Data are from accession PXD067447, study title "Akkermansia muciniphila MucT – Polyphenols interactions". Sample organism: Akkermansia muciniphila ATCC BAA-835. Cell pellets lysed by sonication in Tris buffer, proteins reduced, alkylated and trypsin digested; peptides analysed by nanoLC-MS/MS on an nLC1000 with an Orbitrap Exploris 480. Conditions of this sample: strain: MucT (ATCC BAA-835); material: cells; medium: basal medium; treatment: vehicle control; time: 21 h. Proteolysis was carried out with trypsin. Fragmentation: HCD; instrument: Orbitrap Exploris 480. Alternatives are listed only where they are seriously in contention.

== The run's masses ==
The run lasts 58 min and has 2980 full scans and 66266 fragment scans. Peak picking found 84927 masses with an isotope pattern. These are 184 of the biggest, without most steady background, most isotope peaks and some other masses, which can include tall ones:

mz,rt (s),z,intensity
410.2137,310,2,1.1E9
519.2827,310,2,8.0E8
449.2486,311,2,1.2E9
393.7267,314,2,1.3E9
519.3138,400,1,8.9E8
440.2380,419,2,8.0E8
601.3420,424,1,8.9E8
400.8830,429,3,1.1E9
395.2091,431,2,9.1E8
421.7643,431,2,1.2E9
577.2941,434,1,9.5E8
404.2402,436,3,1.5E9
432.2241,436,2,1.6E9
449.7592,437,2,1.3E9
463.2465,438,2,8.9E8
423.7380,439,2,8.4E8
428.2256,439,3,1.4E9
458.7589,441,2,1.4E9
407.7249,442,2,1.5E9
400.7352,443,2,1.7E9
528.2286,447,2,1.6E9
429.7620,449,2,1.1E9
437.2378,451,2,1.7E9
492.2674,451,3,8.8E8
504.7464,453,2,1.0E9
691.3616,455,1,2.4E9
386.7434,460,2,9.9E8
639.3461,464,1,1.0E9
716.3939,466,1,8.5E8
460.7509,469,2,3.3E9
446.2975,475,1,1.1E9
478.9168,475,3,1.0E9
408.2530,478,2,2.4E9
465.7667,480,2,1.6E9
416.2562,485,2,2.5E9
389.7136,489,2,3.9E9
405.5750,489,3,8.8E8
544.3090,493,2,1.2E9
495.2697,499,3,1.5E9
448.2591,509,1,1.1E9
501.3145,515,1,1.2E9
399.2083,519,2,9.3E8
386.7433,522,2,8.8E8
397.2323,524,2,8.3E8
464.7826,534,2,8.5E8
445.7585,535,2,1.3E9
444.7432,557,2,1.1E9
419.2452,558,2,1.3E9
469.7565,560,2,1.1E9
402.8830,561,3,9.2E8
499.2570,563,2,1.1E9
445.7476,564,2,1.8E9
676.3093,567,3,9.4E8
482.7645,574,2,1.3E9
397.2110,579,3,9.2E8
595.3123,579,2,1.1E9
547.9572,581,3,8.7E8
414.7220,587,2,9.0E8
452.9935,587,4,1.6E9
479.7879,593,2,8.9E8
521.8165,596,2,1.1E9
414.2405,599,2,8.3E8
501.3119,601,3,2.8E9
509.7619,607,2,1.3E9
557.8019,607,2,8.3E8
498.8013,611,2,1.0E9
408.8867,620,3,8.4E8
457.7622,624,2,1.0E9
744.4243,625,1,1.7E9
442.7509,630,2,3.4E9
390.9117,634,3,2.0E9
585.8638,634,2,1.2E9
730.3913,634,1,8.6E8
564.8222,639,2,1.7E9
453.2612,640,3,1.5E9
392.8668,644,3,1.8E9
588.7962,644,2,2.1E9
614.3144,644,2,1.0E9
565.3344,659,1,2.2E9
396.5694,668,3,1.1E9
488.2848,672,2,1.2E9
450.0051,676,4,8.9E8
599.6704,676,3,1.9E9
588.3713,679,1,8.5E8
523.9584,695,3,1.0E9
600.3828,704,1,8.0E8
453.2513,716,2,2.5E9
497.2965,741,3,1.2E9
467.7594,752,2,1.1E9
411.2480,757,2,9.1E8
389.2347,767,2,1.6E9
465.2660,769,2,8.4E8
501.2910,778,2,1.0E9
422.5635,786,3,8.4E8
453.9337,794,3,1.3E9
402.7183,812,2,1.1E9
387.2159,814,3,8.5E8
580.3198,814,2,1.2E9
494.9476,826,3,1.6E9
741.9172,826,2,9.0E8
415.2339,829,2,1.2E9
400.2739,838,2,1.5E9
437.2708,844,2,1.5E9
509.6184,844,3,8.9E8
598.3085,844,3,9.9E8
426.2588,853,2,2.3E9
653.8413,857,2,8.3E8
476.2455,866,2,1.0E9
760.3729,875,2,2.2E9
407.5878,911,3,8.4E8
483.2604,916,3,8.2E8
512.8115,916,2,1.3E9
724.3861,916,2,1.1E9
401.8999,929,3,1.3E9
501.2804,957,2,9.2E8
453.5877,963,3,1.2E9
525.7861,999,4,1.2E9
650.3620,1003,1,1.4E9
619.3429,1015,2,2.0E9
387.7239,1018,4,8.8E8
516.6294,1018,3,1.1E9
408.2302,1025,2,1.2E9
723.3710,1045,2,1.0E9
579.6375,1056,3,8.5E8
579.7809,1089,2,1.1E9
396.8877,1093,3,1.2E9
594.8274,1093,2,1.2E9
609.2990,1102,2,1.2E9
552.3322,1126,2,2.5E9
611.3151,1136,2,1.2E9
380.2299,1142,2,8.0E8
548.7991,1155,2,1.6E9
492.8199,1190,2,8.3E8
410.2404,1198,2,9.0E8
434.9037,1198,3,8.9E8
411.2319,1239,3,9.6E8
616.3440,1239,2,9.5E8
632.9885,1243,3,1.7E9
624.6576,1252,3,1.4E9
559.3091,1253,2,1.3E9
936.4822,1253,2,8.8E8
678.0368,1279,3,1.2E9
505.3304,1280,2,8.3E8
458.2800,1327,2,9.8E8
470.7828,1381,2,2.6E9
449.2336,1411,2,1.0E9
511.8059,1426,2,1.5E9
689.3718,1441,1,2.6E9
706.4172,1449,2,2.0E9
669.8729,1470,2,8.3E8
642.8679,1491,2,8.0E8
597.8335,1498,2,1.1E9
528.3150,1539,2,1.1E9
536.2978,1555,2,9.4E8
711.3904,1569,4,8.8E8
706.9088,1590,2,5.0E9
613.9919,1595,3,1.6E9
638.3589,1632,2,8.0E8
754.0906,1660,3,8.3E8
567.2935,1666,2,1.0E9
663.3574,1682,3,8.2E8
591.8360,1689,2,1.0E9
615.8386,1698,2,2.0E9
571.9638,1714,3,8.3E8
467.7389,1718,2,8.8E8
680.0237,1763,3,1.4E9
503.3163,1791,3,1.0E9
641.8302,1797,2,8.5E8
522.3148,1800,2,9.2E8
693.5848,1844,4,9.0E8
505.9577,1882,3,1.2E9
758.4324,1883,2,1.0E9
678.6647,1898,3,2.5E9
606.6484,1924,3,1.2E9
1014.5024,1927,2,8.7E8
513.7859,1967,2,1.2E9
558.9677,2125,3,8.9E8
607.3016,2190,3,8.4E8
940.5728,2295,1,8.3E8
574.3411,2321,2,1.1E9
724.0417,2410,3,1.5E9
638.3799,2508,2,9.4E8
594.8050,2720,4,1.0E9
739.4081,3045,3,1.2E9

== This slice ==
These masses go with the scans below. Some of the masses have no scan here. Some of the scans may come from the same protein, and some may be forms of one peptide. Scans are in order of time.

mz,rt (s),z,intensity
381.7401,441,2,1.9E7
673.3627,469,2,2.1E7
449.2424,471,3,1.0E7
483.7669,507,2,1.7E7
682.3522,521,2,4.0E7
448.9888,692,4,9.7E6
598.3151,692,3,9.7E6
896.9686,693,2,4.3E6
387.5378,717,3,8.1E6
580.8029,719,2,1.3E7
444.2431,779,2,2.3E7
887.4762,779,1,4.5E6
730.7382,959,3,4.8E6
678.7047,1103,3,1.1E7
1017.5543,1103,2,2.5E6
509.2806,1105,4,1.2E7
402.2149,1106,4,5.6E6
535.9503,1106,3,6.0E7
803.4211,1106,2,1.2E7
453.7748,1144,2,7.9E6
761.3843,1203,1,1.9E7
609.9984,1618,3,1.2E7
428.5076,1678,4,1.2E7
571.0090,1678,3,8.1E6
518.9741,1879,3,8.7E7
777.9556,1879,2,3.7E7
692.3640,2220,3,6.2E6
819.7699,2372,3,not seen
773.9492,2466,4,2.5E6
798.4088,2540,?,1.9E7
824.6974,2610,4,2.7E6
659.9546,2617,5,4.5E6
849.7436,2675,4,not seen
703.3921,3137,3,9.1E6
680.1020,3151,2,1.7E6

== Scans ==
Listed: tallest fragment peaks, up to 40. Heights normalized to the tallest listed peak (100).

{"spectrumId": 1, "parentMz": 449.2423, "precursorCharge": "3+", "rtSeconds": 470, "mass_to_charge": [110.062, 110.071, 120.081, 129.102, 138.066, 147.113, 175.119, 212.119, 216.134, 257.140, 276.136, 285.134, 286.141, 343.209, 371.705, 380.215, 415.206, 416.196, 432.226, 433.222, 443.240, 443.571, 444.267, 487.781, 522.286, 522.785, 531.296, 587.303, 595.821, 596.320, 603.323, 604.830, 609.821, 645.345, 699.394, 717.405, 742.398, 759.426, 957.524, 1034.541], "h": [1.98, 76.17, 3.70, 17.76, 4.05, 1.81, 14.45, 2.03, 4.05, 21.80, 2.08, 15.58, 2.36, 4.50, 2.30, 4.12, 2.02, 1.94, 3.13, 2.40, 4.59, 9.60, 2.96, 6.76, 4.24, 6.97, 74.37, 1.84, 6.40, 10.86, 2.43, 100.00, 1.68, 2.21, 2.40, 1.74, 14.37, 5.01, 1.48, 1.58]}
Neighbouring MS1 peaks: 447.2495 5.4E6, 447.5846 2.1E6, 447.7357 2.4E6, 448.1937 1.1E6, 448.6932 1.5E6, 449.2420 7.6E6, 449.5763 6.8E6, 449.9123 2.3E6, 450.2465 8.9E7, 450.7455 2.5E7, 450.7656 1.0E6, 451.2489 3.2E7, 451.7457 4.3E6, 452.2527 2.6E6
Fragment matches:
y1 +R	175.119
y3 +PA	343.209
y6 +PYR	759.426
y6²⁺	380.215
y7²⁺ +K	444.267
y8²⁺ +S	487.781
y9²⁺ +S	531.296
y10²⁺ +F	604.830
b2 +HF	285.134
y5-NH3	645.345
y6-NH3	742.398
y6-NH3²⁺	371.705
y8-NH3	957.524
y9-H2O²⁺	522.286
y9-NH3²⁺	522.785
y10-H2O²⁺	595.821
y10-NH3²⁺	596.320
b7-H2O²⁺	415.206
a2	257.140
precursor-H2O³⁺	443.240
precursor-NH3³⁺	443.571
internal SK	216.134
imm H	110.071
imm F	120.081
Assignment: HFSSKPYRPAR 99%

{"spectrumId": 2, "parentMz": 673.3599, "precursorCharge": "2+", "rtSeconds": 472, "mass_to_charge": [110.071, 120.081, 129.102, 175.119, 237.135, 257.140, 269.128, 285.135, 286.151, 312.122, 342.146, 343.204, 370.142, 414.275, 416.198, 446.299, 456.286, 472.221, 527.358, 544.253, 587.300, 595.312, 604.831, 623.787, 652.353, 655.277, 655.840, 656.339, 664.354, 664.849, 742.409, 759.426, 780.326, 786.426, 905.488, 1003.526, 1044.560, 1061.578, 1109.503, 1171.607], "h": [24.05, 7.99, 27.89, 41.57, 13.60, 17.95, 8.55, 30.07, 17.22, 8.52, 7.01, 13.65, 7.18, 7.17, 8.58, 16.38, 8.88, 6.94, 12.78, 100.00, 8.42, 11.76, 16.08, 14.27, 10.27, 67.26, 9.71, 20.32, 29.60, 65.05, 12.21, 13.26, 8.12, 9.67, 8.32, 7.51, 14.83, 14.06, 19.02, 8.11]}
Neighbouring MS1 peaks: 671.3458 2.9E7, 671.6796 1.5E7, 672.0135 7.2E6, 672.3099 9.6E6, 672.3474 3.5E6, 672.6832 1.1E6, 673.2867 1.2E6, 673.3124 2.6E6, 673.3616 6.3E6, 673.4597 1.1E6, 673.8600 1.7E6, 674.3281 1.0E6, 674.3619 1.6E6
Same neutral mass as scan 1, in a different charge state and at about the same time. The peaks in common include that scan's b2, y1, y3, y6 and y10²⁺.
Fragment matches:
y1 +R	175.119
y3 +PA	343.204
y6 +PYR	759.426
y9 +SSK	1061.578
y10²⁺ +F	604.831
b2 +HF	285.135
b5 +SSK	587.300
b8 +PYR	1003.526
b10 +PA	1171.607
y6-NH3	742.409
y9-NH3	1044.560
a2	257.140
precursor-H2O²⁺	664.354
precursor-NH3²⁺	664.849
imm H	110.071
imm F	120.081
Assignment: HFSSKPYRPAR 99%

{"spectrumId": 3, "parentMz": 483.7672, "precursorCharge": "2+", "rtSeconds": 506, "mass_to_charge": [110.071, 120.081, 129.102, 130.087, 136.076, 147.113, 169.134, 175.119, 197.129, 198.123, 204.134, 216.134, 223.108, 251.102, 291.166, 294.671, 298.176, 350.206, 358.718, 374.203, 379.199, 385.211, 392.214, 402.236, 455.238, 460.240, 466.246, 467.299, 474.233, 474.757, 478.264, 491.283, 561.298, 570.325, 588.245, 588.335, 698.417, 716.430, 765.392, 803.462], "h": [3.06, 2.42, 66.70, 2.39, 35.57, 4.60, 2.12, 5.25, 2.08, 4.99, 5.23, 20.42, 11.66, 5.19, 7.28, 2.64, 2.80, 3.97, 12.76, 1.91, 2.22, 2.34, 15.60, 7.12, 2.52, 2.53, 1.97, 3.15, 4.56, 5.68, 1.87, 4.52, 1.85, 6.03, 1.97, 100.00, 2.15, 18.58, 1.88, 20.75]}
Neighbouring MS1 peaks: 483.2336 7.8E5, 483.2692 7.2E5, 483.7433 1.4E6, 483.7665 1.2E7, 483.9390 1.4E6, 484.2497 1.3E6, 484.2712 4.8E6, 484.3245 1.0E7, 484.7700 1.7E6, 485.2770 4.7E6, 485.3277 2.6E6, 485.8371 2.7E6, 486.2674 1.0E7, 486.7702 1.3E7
Fragment matches:
y1 +K	147.113
y5	588.335
y5²⁺	294.671
b3 +KYS	379.199
y1-H2O	129.102
y1-NH3	130.087
y5-H2O	570.325
precursor-H2O²⁺	474.757
imm Y	136.076
Assignment: KYSQAELK 25%; else YKSQAELK 15%; else KSYQAELK 10%; else another sequence or form 50%
These differ by one swap of neighbours.

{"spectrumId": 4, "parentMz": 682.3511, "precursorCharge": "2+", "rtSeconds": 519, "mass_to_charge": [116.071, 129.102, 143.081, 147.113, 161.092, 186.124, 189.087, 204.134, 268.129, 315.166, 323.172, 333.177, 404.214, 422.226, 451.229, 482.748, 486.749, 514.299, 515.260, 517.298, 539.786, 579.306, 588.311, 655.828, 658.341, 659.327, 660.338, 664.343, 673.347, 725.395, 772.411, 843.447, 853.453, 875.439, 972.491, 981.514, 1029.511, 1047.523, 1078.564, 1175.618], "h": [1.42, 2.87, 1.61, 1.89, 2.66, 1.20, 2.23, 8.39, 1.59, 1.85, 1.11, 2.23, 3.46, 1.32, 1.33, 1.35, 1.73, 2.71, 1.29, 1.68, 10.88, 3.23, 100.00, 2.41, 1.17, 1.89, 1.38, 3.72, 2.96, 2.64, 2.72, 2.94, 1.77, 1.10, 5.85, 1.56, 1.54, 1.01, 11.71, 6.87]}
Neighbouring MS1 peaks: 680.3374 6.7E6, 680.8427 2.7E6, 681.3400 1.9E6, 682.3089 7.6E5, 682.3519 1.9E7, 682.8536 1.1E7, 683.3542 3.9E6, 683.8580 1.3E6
Fragment matches:
y1 +K	147.113
y2 +G	204.134
b9²⁺	451.229
b10 +A	972.491
b10²⁺	486.749
y1-H2O	129.102
y2-H2O	186.124
b6-H2O	658.341
b6-NH3	659.327
precursor-H2O²⁺	673.347
Assignment: MTSRLSGAPASTGK 65%; else another sequence or form 35%

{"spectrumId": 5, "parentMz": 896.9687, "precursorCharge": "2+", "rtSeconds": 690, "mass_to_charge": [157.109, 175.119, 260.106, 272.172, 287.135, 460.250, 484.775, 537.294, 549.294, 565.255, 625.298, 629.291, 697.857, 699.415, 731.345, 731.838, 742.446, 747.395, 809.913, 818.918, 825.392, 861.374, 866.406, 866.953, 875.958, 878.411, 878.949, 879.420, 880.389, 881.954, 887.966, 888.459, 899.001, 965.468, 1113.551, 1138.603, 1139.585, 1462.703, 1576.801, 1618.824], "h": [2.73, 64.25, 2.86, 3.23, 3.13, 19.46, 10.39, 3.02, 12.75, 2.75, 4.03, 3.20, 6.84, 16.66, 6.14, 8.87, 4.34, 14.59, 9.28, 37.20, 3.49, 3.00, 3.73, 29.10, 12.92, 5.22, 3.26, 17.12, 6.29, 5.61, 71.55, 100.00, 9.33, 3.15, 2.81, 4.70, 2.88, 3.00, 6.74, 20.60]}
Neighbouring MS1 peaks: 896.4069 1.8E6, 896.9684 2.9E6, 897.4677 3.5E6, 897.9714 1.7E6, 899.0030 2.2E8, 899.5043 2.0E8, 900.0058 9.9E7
Fragment matches:
y1 +R	175.119
y6	742.446
y8²⁺ +PE	484.775
y9²⁺ +E	549.294
y12²⁺ +PAE	697.857
y13²⁺ +V	747.395
b8	825.392
b14	1462.703
b15 +R	1618.824
b15²⁺	809.913
y1-H2O	157.109
precursor-H2O²⁺	887.966
precursor-NH3²⁺	888.459
Assignment: IGEVPAEEPERPASRR 90%

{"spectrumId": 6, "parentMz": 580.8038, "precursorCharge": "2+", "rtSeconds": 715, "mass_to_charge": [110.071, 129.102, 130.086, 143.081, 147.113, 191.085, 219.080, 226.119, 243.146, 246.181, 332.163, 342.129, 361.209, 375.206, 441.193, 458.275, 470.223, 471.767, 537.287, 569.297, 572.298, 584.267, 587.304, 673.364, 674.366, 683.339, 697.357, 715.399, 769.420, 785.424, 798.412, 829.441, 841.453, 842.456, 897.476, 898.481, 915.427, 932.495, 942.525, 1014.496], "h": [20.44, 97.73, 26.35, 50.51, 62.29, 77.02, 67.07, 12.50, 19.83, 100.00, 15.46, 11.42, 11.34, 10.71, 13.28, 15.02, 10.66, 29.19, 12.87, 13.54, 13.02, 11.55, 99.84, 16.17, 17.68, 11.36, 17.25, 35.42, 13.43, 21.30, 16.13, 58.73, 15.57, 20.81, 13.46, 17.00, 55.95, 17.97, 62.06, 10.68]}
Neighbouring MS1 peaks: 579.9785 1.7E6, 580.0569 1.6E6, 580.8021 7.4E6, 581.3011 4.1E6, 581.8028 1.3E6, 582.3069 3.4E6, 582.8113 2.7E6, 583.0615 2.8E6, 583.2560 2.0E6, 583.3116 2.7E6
Fragment matches:
y1 +K	147.113
y2 +V	246.181
y3 +D	361.209
y5 +PE	587.304
y6 +K	715.399
y7 +N	829.441
y8 +L	942.525
y8²⁺	471.767
y9²⁺ +M	537.287
b2 +SM	219.080
b3 +L	332.163
b8	915.427
b9 +V	1014.496
y1-H2O	129.102
y1-NH3	130.086
y5-H2O	569.297
a2	191.085
internal NK	243.146
internal PED	342.129
internal KPED	470.223
Assignment: SMLNKPEDVK 99%
Likely co-fragmented peptide: ILREQEQPANTPVSR [z=3] - y4 458.275, y6 673.364, b6 769.420, y8 841.453, b7 897.476

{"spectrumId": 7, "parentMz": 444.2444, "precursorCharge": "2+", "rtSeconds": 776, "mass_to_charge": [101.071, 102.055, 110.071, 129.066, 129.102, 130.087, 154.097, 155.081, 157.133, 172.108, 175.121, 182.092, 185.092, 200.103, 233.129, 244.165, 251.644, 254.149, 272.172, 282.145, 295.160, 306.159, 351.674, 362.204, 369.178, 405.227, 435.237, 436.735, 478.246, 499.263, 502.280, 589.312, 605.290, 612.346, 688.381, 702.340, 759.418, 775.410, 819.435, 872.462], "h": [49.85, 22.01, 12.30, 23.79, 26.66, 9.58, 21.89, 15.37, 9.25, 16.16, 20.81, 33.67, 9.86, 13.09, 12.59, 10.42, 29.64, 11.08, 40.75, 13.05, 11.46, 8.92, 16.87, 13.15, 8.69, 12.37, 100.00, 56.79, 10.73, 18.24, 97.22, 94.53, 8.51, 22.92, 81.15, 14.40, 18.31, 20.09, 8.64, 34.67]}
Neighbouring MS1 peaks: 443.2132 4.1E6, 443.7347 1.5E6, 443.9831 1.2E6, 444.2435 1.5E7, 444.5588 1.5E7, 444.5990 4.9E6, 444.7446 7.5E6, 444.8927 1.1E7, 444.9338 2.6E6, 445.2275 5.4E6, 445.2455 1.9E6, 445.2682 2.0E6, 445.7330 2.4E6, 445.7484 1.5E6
Fragment matches:
y1 +R	175.121
y2 +M	306.159
y3 +V	405.227
y4 +P	502.280
y4²⁺	251.644
y5 +S	589.312
y5²⁺	295.160
y6 +V	688.381
y7 +A	759.418
b2 +QA	200.103
b2-H2O	182.092
b3-NH3	282.145
b4-NH3	369.178
a1	101.071
a2	172.108
precursor-H2O²⁺	435.237
internal SP	185.092
Assignment: QAVSPVMR 99%

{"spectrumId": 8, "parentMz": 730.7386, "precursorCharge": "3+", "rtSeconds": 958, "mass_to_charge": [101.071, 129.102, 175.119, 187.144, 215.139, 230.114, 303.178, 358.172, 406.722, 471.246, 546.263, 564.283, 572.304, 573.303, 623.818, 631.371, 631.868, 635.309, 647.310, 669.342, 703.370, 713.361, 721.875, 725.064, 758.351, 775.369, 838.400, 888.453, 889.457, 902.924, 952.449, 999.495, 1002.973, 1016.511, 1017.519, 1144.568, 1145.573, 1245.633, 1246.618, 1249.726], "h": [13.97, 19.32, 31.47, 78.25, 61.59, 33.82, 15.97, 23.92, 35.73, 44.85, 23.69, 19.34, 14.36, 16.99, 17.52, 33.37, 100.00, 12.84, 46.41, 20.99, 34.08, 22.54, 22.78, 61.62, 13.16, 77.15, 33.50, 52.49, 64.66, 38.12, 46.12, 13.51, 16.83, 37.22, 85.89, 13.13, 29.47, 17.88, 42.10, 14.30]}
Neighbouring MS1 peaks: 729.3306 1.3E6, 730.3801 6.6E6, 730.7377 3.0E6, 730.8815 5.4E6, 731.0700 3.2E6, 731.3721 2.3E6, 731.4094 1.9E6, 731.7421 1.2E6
Fragment matches:
y1 +R	175.119
y7²⁺	406.722
y8²⁺ +E	471.246
y12²⁺	669.342
b12	1249.726
precursor-NH3³⁺	725.064
Assignment: RVLGKIGEVPAEEPERPASR 60%; else another sequence or form 40%
Likely co-fragmented peptide: TLTQQIQTNEQR [z=2] - b2 215.139, y2 303.178, y4 546.263, b5 572.304, y5 647.310, y6 775.369, y7 888.453, y8 1016.511, y9 1144.568

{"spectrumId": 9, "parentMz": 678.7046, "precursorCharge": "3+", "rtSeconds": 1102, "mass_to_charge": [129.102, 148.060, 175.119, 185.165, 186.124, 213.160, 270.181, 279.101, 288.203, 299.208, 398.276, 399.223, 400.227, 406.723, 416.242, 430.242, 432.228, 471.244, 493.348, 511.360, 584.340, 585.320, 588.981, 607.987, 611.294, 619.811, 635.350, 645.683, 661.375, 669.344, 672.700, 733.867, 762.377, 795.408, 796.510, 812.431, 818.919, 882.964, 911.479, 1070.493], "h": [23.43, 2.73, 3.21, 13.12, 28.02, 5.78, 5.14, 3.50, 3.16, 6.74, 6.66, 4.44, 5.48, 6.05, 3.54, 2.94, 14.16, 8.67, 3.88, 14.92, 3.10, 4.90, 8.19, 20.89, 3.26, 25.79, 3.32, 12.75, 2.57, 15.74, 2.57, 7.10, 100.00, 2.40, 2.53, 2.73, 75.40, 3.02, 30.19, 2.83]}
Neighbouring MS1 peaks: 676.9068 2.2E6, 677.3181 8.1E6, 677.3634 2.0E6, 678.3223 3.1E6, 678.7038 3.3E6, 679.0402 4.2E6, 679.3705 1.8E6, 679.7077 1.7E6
Fragment matches:
y1 +R	175.119
y4 +PAS	430.242
y7 +PER	812.431
y7²⁺	406.723
y8²⁺ +E	471.244
y11²⁺ +PAE	619.811
y12²⁺ +V	669.344
y13²⁺ +E	733.867
y14²⁺ +G	762.377
y15²⁺ +I	818.919
y16²⁺ +K	882.964
y16³⁺	588.981
y17²⁺ +G	911.479
y17³⁺	607.987
y18³⁺ +L	645.683
b2 +VL	213.160
b3 +G	270.181
b4 +K	398.276
b5 +I	511.360
y7-NH3	795.408
y11-NH3²⁺	611.294
b5-H2O	493.348
a2	185.165
precursor-H2O³⁺	672.700
internal GK	186.124
internal LGK	299.208
internal IGEV	399.223
Assignment: VLGKIGEVPAEEPERPASR 99%

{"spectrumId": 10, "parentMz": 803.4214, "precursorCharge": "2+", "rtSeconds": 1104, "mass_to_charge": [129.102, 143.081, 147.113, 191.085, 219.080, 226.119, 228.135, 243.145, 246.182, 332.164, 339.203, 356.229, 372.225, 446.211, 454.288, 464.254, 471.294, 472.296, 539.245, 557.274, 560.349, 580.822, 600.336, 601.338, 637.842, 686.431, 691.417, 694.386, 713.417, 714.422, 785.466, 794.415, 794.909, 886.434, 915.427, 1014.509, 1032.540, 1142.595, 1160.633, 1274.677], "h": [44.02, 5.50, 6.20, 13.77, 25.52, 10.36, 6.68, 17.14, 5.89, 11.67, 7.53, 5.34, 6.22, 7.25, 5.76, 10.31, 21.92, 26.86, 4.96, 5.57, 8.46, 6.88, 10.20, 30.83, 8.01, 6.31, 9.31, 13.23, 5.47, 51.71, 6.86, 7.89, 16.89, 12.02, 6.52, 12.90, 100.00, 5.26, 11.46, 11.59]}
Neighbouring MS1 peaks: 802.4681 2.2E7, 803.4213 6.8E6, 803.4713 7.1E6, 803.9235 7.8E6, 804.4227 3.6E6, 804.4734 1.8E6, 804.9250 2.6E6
Relative to scan 6, the neutral mass is about 445.24 Da heavier. Recurring here: scan 6's b2, b3, b8, y1 and y2. Shifted by that mass, divided by the ion's charge: scan 6's y5 to 1032.540 (y9 here), y6 to 1160.633 (y10 here), y7 to 1274.677 (y11 here), y8²⁺ to 694.386 (y12²⁺ here).
Fragment matches:
y1 +K	147.113
y2 +V	246.182
y4 +SM	464.254
y6 +VK	691.417
y9 +PED	1032.540
y10 +K	1160.633
y10²⁺	580.822
y11 +N	1274.677
y11²⁺	637.842
y12²⁺ +L	694.386
b2 +SM	219.080
b3 +L	332.164
b4 +N	446.211
b8	915.427
b10 +VK	1142.595
y1-H2O	129.102
b5-NH3	557.274
a2	191.085
precursor-H2O²⁺	794.415
precursor-NH3²⁺	794.909
internal LN	228.135
internal NK	243.145
internal LNK	356.229
Assignment: SMLNKPEDVKSMVK 99%

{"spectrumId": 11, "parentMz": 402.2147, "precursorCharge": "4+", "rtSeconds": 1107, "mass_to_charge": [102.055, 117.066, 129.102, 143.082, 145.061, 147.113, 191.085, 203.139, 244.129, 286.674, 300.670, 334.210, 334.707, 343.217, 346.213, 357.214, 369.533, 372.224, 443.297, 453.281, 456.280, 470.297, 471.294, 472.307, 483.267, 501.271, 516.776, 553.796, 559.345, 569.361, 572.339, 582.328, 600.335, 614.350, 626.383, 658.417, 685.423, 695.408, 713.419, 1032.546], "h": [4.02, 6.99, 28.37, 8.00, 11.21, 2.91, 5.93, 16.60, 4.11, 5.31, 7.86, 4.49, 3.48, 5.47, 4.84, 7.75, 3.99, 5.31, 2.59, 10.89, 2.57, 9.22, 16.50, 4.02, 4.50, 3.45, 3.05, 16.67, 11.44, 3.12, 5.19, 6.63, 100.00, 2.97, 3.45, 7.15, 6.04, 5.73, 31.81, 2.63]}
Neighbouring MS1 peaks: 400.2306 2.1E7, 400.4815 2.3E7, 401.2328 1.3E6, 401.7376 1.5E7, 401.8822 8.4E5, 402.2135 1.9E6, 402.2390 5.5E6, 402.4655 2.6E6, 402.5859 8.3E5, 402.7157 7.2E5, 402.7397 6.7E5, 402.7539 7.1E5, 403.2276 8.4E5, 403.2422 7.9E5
Fragment matches:
y1 +K	147.113
y6²⁺	346.213
y9 +PED	1032.546
y9²⁺	516.776
y1-H2O	129.102
a2	191.085
imm E	102.055
Assignment: SMLNKPEDVKSMVK 60%; else another sequence or form 40%
Likely co-fragmented peptide: SGVKVELA [z=2] - b2 145.061, y2 203.139, b3 244.129, b4 372.224, b5 471.294, y5 559.345, b6 600.335, y6 658.417, b7 713.419

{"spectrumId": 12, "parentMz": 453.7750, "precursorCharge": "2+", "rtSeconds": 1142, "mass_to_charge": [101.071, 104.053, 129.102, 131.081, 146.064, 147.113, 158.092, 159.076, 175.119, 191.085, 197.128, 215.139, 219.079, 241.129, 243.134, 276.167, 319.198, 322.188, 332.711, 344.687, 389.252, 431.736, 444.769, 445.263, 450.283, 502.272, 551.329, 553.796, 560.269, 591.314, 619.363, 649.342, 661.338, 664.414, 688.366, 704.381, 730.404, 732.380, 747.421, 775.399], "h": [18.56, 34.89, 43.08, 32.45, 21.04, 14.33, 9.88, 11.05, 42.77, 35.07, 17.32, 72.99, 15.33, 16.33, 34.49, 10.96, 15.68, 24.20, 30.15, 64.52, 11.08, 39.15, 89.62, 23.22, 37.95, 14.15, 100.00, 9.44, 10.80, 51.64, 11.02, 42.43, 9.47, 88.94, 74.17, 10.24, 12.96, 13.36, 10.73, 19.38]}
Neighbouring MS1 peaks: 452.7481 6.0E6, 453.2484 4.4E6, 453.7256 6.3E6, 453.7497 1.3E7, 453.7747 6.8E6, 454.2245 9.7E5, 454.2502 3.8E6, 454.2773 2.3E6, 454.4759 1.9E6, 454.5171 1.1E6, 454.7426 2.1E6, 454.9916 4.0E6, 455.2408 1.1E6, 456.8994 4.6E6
Fragment matches:
y1 +R	175.119
y2 +F	322.188
y3 +K	450.283
y4 +T	551.329
y4²⁺	276.167
y5 +L	664.414
y5²⁺	332.711
y6²⁺ +L	389.252
b2 +EL	243.134
y1-NH3	158.092
a2	215.139
precursor-H2O²⁺	444.769
precursor-NH3²⁺	445.263
Assignment: ELLTKFR 99%

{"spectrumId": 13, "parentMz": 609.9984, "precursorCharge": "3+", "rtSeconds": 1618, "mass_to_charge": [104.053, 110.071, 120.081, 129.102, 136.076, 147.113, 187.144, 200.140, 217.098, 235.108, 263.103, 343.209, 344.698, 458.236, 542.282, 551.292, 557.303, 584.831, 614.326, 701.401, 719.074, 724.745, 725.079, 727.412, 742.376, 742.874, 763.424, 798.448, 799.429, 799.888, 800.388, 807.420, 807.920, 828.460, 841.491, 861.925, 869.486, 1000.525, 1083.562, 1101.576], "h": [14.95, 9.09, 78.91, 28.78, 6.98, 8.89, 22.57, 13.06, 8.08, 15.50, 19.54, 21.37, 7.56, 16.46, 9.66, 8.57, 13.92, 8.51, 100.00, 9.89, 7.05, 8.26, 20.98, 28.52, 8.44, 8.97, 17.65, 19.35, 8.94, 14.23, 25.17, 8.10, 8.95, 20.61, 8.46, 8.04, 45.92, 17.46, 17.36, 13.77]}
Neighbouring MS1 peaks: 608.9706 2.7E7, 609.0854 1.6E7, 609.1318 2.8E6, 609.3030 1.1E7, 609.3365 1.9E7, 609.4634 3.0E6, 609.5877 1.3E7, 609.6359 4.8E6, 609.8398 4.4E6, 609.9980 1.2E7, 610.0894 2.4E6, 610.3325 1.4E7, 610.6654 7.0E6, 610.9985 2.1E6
Fragment matches:
y3 +APR	343.209
y4 +D	458.236
y5 +V	557.303
y6 +G	614.326
y8 +TL	828.460
b7	727.412
b8 +A	798.448
b9 +A	869.486
b10 +M	1000.525
b11 +T	1101.576
b11²⁺	551.292
b11-H2O	1083.562
b11-H2O²⁺	542.282
a9	841.491
imm M	104.053
Assignment: LLSRAEGAAMTLGVDAPR 99%

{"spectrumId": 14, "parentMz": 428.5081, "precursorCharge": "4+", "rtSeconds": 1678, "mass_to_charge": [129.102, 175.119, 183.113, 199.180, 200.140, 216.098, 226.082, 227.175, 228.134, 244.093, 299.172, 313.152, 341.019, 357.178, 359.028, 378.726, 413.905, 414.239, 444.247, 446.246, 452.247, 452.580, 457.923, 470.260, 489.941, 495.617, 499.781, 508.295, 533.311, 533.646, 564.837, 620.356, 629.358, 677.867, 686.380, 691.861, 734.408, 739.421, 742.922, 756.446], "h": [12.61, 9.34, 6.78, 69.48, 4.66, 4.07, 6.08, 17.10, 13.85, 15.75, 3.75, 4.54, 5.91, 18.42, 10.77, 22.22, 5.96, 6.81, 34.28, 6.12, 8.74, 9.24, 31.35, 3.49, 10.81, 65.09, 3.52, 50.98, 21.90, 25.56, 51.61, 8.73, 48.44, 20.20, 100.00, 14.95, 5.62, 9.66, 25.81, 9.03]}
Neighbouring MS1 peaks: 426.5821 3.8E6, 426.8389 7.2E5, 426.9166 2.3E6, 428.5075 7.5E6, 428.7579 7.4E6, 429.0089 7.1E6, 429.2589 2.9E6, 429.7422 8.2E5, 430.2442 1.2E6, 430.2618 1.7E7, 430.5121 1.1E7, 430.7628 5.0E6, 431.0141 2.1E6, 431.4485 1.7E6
Fragment matches:
y1 +R	175.119
y6	756.446
y6²⁺	378.726
y7²⁺ +M	444.247
y8²⁺ +K	508.295
y9²⁺ +L	564.837
y10²⁺ +E	629.358
y11²⁺ +N	686.380
y11³⁺	457.923
y12²⁺ +L	742.922
y12³⁺	495.617
y13³⁺ +I	533.311
b2 +II	227.175
y6-NH3	739.421
y8-NH3²⁺	499.781
y10-H2O²⁺	620.356
y11-NH3²⁺	677.867
y12-NH3²⁺	734.408
a2	199.180
internal LN-CO	200.140
internal NT	216.098
internal NE-H2O	226.082
internal LN	228.134
internal NE	244.093
internal LNE	357.178
internal ILNE	470.260
y13³⁺ iso1	533.646
Assignment: IILNELKMPLNTRR 99%

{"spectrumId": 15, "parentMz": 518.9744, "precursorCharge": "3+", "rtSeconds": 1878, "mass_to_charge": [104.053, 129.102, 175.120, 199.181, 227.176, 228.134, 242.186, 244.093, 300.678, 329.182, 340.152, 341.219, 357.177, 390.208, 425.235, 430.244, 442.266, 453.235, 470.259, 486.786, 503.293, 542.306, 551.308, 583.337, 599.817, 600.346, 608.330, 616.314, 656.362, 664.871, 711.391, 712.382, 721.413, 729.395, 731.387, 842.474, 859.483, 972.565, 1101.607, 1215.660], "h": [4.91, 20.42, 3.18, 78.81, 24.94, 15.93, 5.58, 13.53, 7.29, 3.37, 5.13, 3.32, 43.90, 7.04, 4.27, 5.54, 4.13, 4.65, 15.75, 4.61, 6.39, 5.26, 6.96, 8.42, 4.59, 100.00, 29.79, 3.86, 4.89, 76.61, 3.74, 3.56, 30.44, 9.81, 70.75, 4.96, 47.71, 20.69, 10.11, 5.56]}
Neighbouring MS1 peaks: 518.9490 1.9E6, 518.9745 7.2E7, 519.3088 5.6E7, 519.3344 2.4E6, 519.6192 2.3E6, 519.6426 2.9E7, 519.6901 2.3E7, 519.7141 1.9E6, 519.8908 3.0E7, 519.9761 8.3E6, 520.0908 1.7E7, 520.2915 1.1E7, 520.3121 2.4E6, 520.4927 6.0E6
Against scan 14, the neutral mass is about 156.10 Da lighter. Recurring here: scan 14's b2 and y1. Moved by the same mass, divided by the ion's charge: scan 14's y6 to 600.346 (y5 here), y6²⁺ to 300.678 (y5²⁺ here), y8²⁺ to 430.244 (y7²⁺ here), y9²⁺ to 486.786 (y8²⁺ here), y10²⁺ to 551.308 (y9²⁺ here).
Fragment matches:
y1 +R	175.120
y3 +NT	390.208
y4 +L	503.293
y5 +P	600.346
y5²⁺	300.678
y6 +M	731.387
y7 +K	859.483
y7²⁺	430.244
y8 +L	972.565
y8²⁺	486.786
y9 +E	1101.607
y9²⁺	551.308
y10 +N	1215.660
y10²⁺	608.330
y11²⁺ +L	664.871
y12²⁺ +I	721.413
b2 +II	227.176
y9-H2O²⁺	542.306
y10-NH3²⁺	599.817
y11-NH3²⁺	656.362
a2	199.181
internal LN	228.134
internal LK	242.186
internal NE	244.093
internal LNT	329.182
internal ILN	341.219
internal LNE	357.177
internal ILNE	470.259
imm M	104.053
Assignment: IILNELKMPLNTR 99%

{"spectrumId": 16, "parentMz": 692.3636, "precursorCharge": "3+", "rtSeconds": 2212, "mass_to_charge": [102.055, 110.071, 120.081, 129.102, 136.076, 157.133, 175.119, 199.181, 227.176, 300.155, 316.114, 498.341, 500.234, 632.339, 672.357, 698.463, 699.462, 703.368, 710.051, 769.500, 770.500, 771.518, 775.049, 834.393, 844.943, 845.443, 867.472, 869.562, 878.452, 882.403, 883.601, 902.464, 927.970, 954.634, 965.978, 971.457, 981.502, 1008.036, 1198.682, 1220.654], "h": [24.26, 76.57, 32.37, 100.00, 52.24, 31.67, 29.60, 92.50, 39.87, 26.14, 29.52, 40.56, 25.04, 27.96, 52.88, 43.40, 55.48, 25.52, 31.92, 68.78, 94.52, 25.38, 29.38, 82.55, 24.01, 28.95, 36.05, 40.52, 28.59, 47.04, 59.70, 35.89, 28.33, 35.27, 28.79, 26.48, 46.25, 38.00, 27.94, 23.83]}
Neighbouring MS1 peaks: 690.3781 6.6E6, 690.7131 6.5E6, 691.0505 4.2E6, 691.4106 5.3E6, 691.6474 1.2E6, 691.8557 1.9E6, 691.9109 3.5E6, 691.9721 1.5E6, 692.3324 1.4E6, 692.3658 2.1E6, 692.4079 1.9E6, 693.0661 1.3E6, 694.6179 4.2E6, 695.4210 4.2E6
Fragment matches:
y1 +R	175.119
y6	632.339
y7 +A	703.368
y9 +AA	845.443
y16²⁺	844.943
y17²⁺ +D	902.464
imm E	102.055
imm F	120.081
Assignment: SALDAFRVPVC(+71.04)AAAGELSAR 35%; else another sequence or form 65%

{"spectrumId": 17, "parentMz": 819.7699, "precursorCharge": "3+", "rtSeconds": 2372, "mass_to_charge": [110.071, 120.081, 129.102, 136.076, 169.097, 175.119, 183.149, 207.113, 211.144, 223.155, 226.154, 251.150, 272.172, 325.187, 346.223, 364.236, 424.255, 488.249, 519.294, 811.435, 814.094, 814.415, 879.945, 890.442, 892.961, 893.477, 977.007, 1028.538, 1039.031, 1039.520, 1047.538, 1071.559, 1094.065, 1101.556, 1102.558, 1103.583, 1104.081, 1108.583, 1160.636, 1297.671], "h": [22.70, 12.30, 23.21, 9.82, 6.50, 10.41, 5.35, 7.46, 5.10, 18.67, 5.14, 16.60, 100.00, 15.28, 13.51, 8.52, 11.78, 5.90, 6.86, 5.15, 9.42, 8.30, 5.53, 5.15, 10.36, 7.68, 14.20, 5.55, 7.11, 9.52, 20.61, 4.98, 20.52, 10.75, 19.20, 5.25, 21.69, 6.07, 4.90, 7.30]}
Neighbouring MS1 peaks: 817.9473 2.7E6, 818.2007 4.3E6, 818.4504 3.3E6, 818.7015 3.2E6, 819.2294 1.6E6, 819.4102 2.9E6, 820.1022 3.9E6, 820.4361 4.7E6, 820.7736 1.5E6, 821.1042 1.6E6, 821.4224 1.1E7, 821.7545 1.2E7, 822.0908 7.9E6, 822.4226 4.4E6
Fragment matches:
y1 +R	175.119
y2 +P	272.172
y17²⁺	1047.538
y18²⁺ +L	1104.081
y19²⁺ +I	1160.636
b2 +HI	251.150
b3 +L	364.236
y17-NH3²⁺	1039.031
b3-H2O	346.223
a2	223.155
precursor-NH3³⁺	814.094
internal LP-CO	183.149
internal LP	211.144
imm H	110.071
imm F	120.081
Assignment: HILPEIPFREVMGFSERFPR 90%

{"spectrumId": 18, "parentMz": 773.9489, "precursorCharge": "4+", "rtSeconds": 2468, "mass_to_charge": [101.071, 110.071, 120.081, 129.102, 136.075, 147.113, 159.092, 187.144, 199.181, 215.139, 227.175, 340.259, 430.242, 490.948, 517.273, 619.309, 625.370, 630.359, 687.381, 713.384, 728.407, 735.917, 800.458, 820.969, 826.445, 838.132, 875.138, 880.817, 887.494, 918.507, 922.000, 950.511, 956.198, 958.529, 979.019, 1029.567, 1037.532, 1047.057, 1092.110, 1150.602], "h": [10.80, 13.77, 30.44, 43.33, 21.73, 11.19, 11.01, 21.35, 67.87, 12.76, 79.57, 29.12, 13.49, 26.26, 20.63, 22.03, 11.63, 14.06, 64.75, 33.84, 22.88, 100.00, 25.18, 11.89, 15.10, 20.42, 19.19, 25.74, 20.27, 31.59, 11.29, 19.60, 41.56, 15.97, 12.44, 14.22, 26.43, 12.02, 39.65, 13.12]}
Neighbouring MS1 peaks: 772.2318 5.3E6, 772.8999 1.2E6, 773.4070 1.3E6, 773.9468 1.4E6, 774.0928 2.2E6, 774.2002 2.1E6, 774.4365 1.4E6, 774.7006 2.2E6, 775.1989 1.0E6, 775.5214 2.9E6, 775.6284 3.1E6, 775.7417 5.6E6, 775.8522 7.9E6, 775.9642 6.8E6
Fragment matches:
y1 +K	147.113
y12²⁺	630.359
y14²⁺ +GG	687.381
y15²⁺ +P	735.917
y15³⁺	490.948
y17²⁺ +GL	820.969
y22²⁺	1092.110
y22³⁺	728.407
y25³⁺ +DTL	838.132
y26³⁺ +Q	880.817
y27³⁺ +L	918.507
y28³⁺ +L	956.198
b2 +IL	227.175
b3 +L	340.259
y1-H2O	129.102
a2	199.181
internal TL-CO	187.144
internal TL	215.139
imm Q	101.071
Assignment: ILLLQDTLPDKTTGLPGGTGSAIARELLTK 90%

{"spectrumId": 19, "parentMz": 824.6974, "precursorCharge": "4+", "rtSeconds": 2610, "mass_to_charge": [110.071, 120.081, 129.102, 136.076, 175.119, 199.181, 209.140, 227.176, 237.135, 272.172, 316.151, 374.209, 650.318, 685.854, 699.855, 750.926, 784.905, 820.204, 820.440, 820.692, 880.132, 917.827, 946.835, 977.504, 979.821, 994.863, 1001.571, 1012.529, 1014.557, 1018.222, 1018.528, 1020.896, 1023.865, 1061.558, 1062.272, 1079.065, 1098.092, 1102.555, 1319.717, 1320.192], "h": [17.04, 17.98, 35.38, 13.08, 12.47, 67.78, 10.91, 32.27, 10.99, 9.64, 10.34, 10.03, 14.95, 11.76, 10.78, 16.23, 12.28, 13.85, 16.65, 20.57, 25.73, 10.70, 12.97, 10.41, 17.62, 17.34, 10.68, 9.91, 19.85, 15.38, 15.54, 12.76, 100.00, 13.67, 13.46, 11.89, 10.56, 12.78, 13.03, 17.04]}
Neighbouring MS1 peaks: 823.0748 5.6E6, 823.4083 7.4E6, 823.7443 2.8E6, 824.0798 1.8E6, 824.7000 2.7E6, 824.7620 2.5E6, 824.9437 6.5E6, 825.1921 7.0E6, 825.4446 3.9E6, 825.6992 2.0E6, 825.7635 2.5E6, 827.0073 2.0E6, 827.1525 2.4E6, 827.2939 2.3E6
Fragment matches:
y1 +R	175.119
y9	1001.571
y19²⁺	1098.092
y23³⁺	880.132
y24³⁺ +L	917.827
y25³⁺ +S	946.835
y27³⁺ +GS	994.863
y28³⁺ +S	1023.865
y29³⁺ +L	1061.558
b2 +IL	227.176
a2	199.181
precursor-NH3⁴⁺	820.440
imm Y	136.076
precursor-NH3⁴⁺ iso1	820.692
Assignment: ILSGSSLSQDIASMRSQLEKYSQAEALVKR 90%

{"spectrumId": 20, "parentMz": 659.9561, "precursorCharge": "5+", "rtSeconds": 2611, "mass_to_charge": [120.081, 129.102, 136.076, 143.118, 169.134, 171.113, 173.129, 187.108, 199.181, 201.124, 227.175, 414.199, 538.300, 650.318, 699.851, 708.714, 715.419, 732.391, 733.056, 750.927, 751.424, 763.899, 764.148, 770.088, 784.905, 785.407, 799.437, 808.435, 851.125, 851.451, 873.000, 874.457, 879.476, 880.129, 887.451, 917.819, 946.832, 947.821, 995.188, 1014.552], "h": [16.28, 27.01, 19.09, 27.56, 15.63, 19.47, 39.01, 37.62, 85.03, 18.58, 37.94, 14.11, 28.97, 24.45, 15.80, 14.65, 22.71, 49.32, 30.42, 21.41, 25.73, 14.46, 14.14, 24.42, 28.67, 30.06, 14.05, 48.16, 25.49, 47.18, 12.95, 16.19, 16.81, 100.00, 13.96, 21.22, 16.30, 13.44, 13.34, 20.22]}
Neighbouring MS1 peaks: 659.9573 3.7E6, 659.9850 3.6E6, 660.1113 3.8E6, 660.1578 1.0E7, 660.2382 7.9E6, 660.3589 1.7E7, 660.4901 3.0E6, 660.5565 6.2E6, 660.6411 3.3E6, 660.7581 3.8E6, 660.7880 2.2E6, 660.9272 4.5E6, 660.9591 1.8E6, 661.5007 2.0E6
Same neutral mass as scan 19, at another charge and at about the same time. Recurring here: scan 19's b2, y23³⁺, y24³⁺ and y25³⁺.
Fragment matches:
y18³⁺	708.714
y19³⁺ +A	732.391
y20³⁺ +I	770.088
y21³⁺ +D	808.435
y22³⁺ +Q	851.125
y23³⁺ +S	880.129
y24³⁺ +L	917.819
y25³⁺ +S	946.832
b2 +IL	227.175
a2	199.181
internal LS-CO	173.129
internal LS	201.124
imm Y	136.076
Assignment: ILSGSSLSQDIASMRSQLEKYSQAEALVKR 90%

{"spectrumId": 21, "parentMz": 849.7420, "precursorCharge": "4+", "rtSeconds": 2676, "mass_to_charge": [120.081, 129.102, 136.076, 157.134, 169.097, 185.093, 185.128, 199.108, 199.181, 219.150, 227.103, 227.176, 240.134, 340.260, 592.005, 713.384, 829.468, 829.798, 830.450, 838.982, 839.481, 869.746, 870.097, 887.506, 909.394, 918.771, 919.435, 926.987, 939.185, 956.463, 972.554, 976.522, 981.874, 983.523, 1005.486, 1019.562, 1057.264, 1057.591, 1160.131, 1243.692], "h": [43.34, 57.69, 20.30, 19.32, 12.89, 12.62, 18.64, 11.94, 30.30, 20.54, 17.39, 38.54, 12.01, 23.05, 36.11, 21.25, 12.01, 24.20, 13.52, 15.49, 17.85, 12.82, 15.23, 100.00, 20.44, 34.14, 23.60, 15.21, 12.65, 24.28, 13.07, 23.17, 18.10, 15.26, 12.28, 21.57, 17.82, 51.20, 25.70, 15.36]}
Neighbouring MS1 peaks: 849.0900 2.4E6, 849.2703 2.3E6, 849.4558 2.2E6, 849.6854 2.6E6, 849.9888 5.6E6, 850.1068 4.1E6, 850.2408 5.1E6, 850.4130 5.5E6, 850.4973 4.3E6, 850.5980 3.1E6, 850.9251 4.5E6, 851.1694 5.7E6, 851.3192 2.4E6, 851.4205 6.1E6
Relative to scan 18, the neutral mass is about 303.17 Da heavier. Shared peaks include scan 18's b2 and b3. Moved by the same mass, divided by the ion's charge: that scan's y14²⁺ to 838.982 (y16²⁺ here), y15²⁺ to 887.506 (y17²⁺ here), y15³⁺ to 592.005 (y17³⁺ here), y17²⁺ to 972.554 (y19²⁺ here), y22²⁺ to 1243.692 (y24²⁺ here).
Fragment matches:
y16²⁺	838.982
y17²⁺ +P	887.506
y17³⁺	592.005
y19²⁺ +GL	972.554
y24²⁺	1243.692
y24³⁺	829.468
y27³⁺ +DTL	939.185
y28³⁺ +Q	981.874
y29³⁺ +L	1019.562
y30³⁺ +L	1057.264
b2 +IL	227.176
b3 +L	340.260
y16-NH3²⁺	830.450
a2	199.181
internal AI-CO	157.134
internal AI	185.128
imm F	120.081
y24³⁺ iso1	829.798
y16²⁺ iso1	839.481
y30³⁺ iso1	1057.591
Assignment: ILLLQDTLPDKTTGLPGGTGSAIARELLTKFR 90%

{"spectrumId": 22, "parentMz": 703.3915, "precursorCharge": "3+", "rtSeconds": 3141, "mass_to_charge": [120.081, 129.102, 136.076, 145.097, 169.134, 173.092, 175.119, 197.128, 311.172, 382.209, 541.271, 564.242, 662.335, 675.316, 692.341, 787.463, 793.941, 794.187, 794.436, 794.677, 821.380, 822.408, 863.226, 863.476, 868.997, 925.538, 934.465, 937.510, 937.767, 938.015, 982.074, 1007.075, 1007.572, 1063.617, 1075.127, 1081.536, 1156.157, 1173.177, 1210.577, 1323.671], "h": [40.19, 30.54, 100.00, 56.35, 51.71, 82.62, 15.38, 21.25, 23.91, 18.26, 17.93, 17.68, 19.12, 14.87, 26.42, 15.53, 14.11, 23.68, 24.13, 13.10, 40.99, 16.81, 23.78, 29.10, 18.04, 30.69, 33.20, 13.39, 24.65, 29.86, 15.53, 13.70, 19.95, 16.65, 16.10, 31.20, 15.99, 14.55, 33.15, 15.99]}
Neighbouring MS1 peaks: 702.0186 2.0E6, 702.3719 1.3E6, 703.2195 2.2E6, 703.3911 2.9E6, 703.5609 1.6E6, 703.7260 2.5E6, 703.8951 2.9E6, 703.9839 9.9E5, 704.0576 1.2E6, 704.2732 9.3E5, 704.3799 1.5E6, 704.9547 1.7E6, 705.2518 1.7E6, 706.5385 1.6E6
Fragment matches: none
Assignment: none found

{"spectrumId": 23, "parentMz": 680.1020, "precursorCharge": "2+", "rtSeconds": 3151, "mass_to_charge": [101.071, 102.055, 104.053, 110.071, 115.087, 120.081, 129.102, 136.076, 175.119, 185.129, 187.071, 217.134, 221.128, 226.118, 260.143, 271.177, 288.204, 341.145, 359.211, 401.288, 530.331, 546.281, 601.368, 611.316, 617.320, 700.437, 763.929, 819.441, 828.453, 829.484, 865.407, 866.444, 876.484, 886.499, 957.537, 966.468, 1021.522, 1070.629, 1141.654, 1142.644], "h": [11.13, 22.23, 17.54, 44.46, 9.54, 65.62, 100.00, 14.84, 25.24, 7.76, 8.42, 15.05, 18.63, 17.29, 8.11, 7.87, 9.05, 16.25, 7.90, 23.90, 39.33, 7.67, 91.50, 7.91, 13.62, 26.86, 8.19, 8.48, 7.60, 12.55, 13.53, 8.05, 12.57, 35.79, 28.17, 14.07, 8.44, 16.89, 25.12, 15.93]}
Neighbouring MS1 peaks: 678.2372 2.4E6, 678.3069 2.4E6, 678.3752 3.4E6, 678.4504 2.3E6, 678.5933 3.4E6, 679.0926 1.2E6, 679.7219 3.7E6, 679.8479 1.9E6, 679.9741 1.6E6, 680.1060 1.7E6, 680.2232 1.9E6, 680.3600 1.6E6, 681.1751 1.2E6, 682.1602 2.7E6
Fragment matches: none
Assignment: not identified
Several fragments fit a peptide of similar m/z: MKVETFETPQDAAKALAGEVAELIR [z=4] - y1 175.119, b2 260.143, y2 288.204, b3 359.211, y3 401.288, y4 530.331, y5 601.368, y6 700.437, y7 829.484, b7 865.407, y8 886.499, y9 957.537, y11 1141.654

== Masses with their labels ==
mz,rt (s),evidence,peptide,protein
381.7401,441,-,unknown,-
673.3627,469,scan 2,HFSSKPYRPAR,Uncharacterized protein (B2UMH9)
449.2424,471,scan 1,HFSSKPYRPAR,Uncharacterized protein (B2UMH9)
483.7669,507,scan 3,KYSQAELK (only a guess),"a variant or close relative of Uncharacterized protein (B2UMH9), if the peptide is right"
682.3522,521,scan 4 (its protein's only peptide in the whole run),MTSRLSGAPASTGK (uncertain),"Autotransporter domain-containing protein (A0AAX0WLF0), if the peptide is right (rests on one peptide)"
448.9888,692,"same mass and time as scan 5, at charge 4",IGEVPAEEPERPASRR,Uncharacterized protein (B2UMH9)
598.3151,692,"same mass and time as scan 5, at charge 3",IGEVPAEEPERPASRR,Uncharacterized protein (B2UMH9)
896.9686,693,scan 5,IGEVPAEEPERPASRR,Uncharacterized protein (B2UMH9)
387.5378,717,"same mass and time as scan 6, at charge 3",SMLNKPEDVK,Uncharacterized protein (B2UMH9)
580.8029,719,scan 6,SMLNKPEDVK,Uncharacterized protein (B2UMH9)
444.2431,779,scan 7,QAVSPVMR,Uncharacterized protein (B2UMH9)
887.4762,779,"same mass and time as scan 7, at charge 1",QAVSPVMR,Uncharacterized protein (B2UMH9)
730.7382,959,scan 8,RVLGKIGEVPAEEPERPASR (uncertain),"Uncharacterized protein (B2UMH9), if the peptide is right"
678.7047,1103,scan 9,VLGKIGEVPAEEPERPASR,Uncharacterized protein (B2UMH9)
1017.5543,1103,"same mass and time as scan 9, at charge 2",VLGKIGEVPAEEPERPASR,Uncharacterized protein (B2UMH9)
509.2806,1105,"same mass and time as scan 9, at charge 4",VLGKIGEVPAEEPERPASR,Uncharacterized protein (B2UMH9)
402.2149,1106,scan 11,SMLNKPEDVKSMVK (uncertain),"Uncharacterized protein (B2UMH9), if the peptide is right"
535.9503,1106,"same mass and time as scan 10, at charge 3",SMLNKPEDVKSMVK,Uncharacterized protein (B2UMH9)
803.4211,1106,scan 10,SMLNKPEDVKSMVK,Uncharacterized protein (B2UMH9)
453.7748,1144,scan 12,ELLTKFR,Uncharacterized protein (B2UMH9)
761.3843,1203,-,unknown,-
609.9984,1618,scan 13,LLSRAEGAAMTLGVDAPR,Uncharacterized protein (B2UMH9)
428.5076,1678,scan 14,IILNELKMPLNTRR,Uncharacterized protein (B2UMH9)
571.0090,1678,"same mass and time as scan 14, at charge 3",IILNELKMPLNTRR,Uncharacterized protein (B2UMH9)
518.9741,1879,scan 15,IILNELKMPLNTR,Uncharacterized protein (B2UMH9)
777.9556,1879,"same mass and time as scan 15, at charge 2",IILNELKMPLNTR,Uncharacterized protein (B2UMH9)
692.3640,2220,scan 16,SALDAFRVPVC(+71.04)AAAGELSAR (only a guess),"phosphoglycolate phosphatase (B2ULX9), if the peptide is right"
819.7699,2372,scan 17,HILPEIPFREVMGFSERFPR,phosphoglycolate phosphatase (B2ULX9)
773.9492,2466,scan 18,ILLLQDTLPDKTTGLPGGTGSAIARELLTK,Uncharacterized protein (B2UMH9)
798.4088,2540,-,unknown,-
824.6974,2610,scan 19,ILSGSSLSQDIASMRSQLEKYSQAEALVKR,Uncharacterized protein (B2UMH9)
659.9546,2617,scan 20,ILSGSSLSQDIASMRSQLEKYSQAEALVKR,Uncharacterized protein (B2UMH9)
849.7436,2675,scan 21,ILLLQDTLPDKTTGLPGGTGSAIARELLTKFR,Uncharacterized protein (B2UMH9)
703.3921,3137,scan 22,unknown,-
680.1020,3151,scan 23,unknown,-

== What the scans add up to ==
- Scans 1, 2, 5, 6, 7, 9, 10, 12, 13, 14, 15, 18, 19, 20 and 21: 13 peptides of Uncharacterized protein (Amuc_1717, B2UMH9). These scans cover residues 6-16, 211-264, 274-287, 341-388 and 508-527 of its 530 residues. Scans 3, 8 and 11 may belong here too.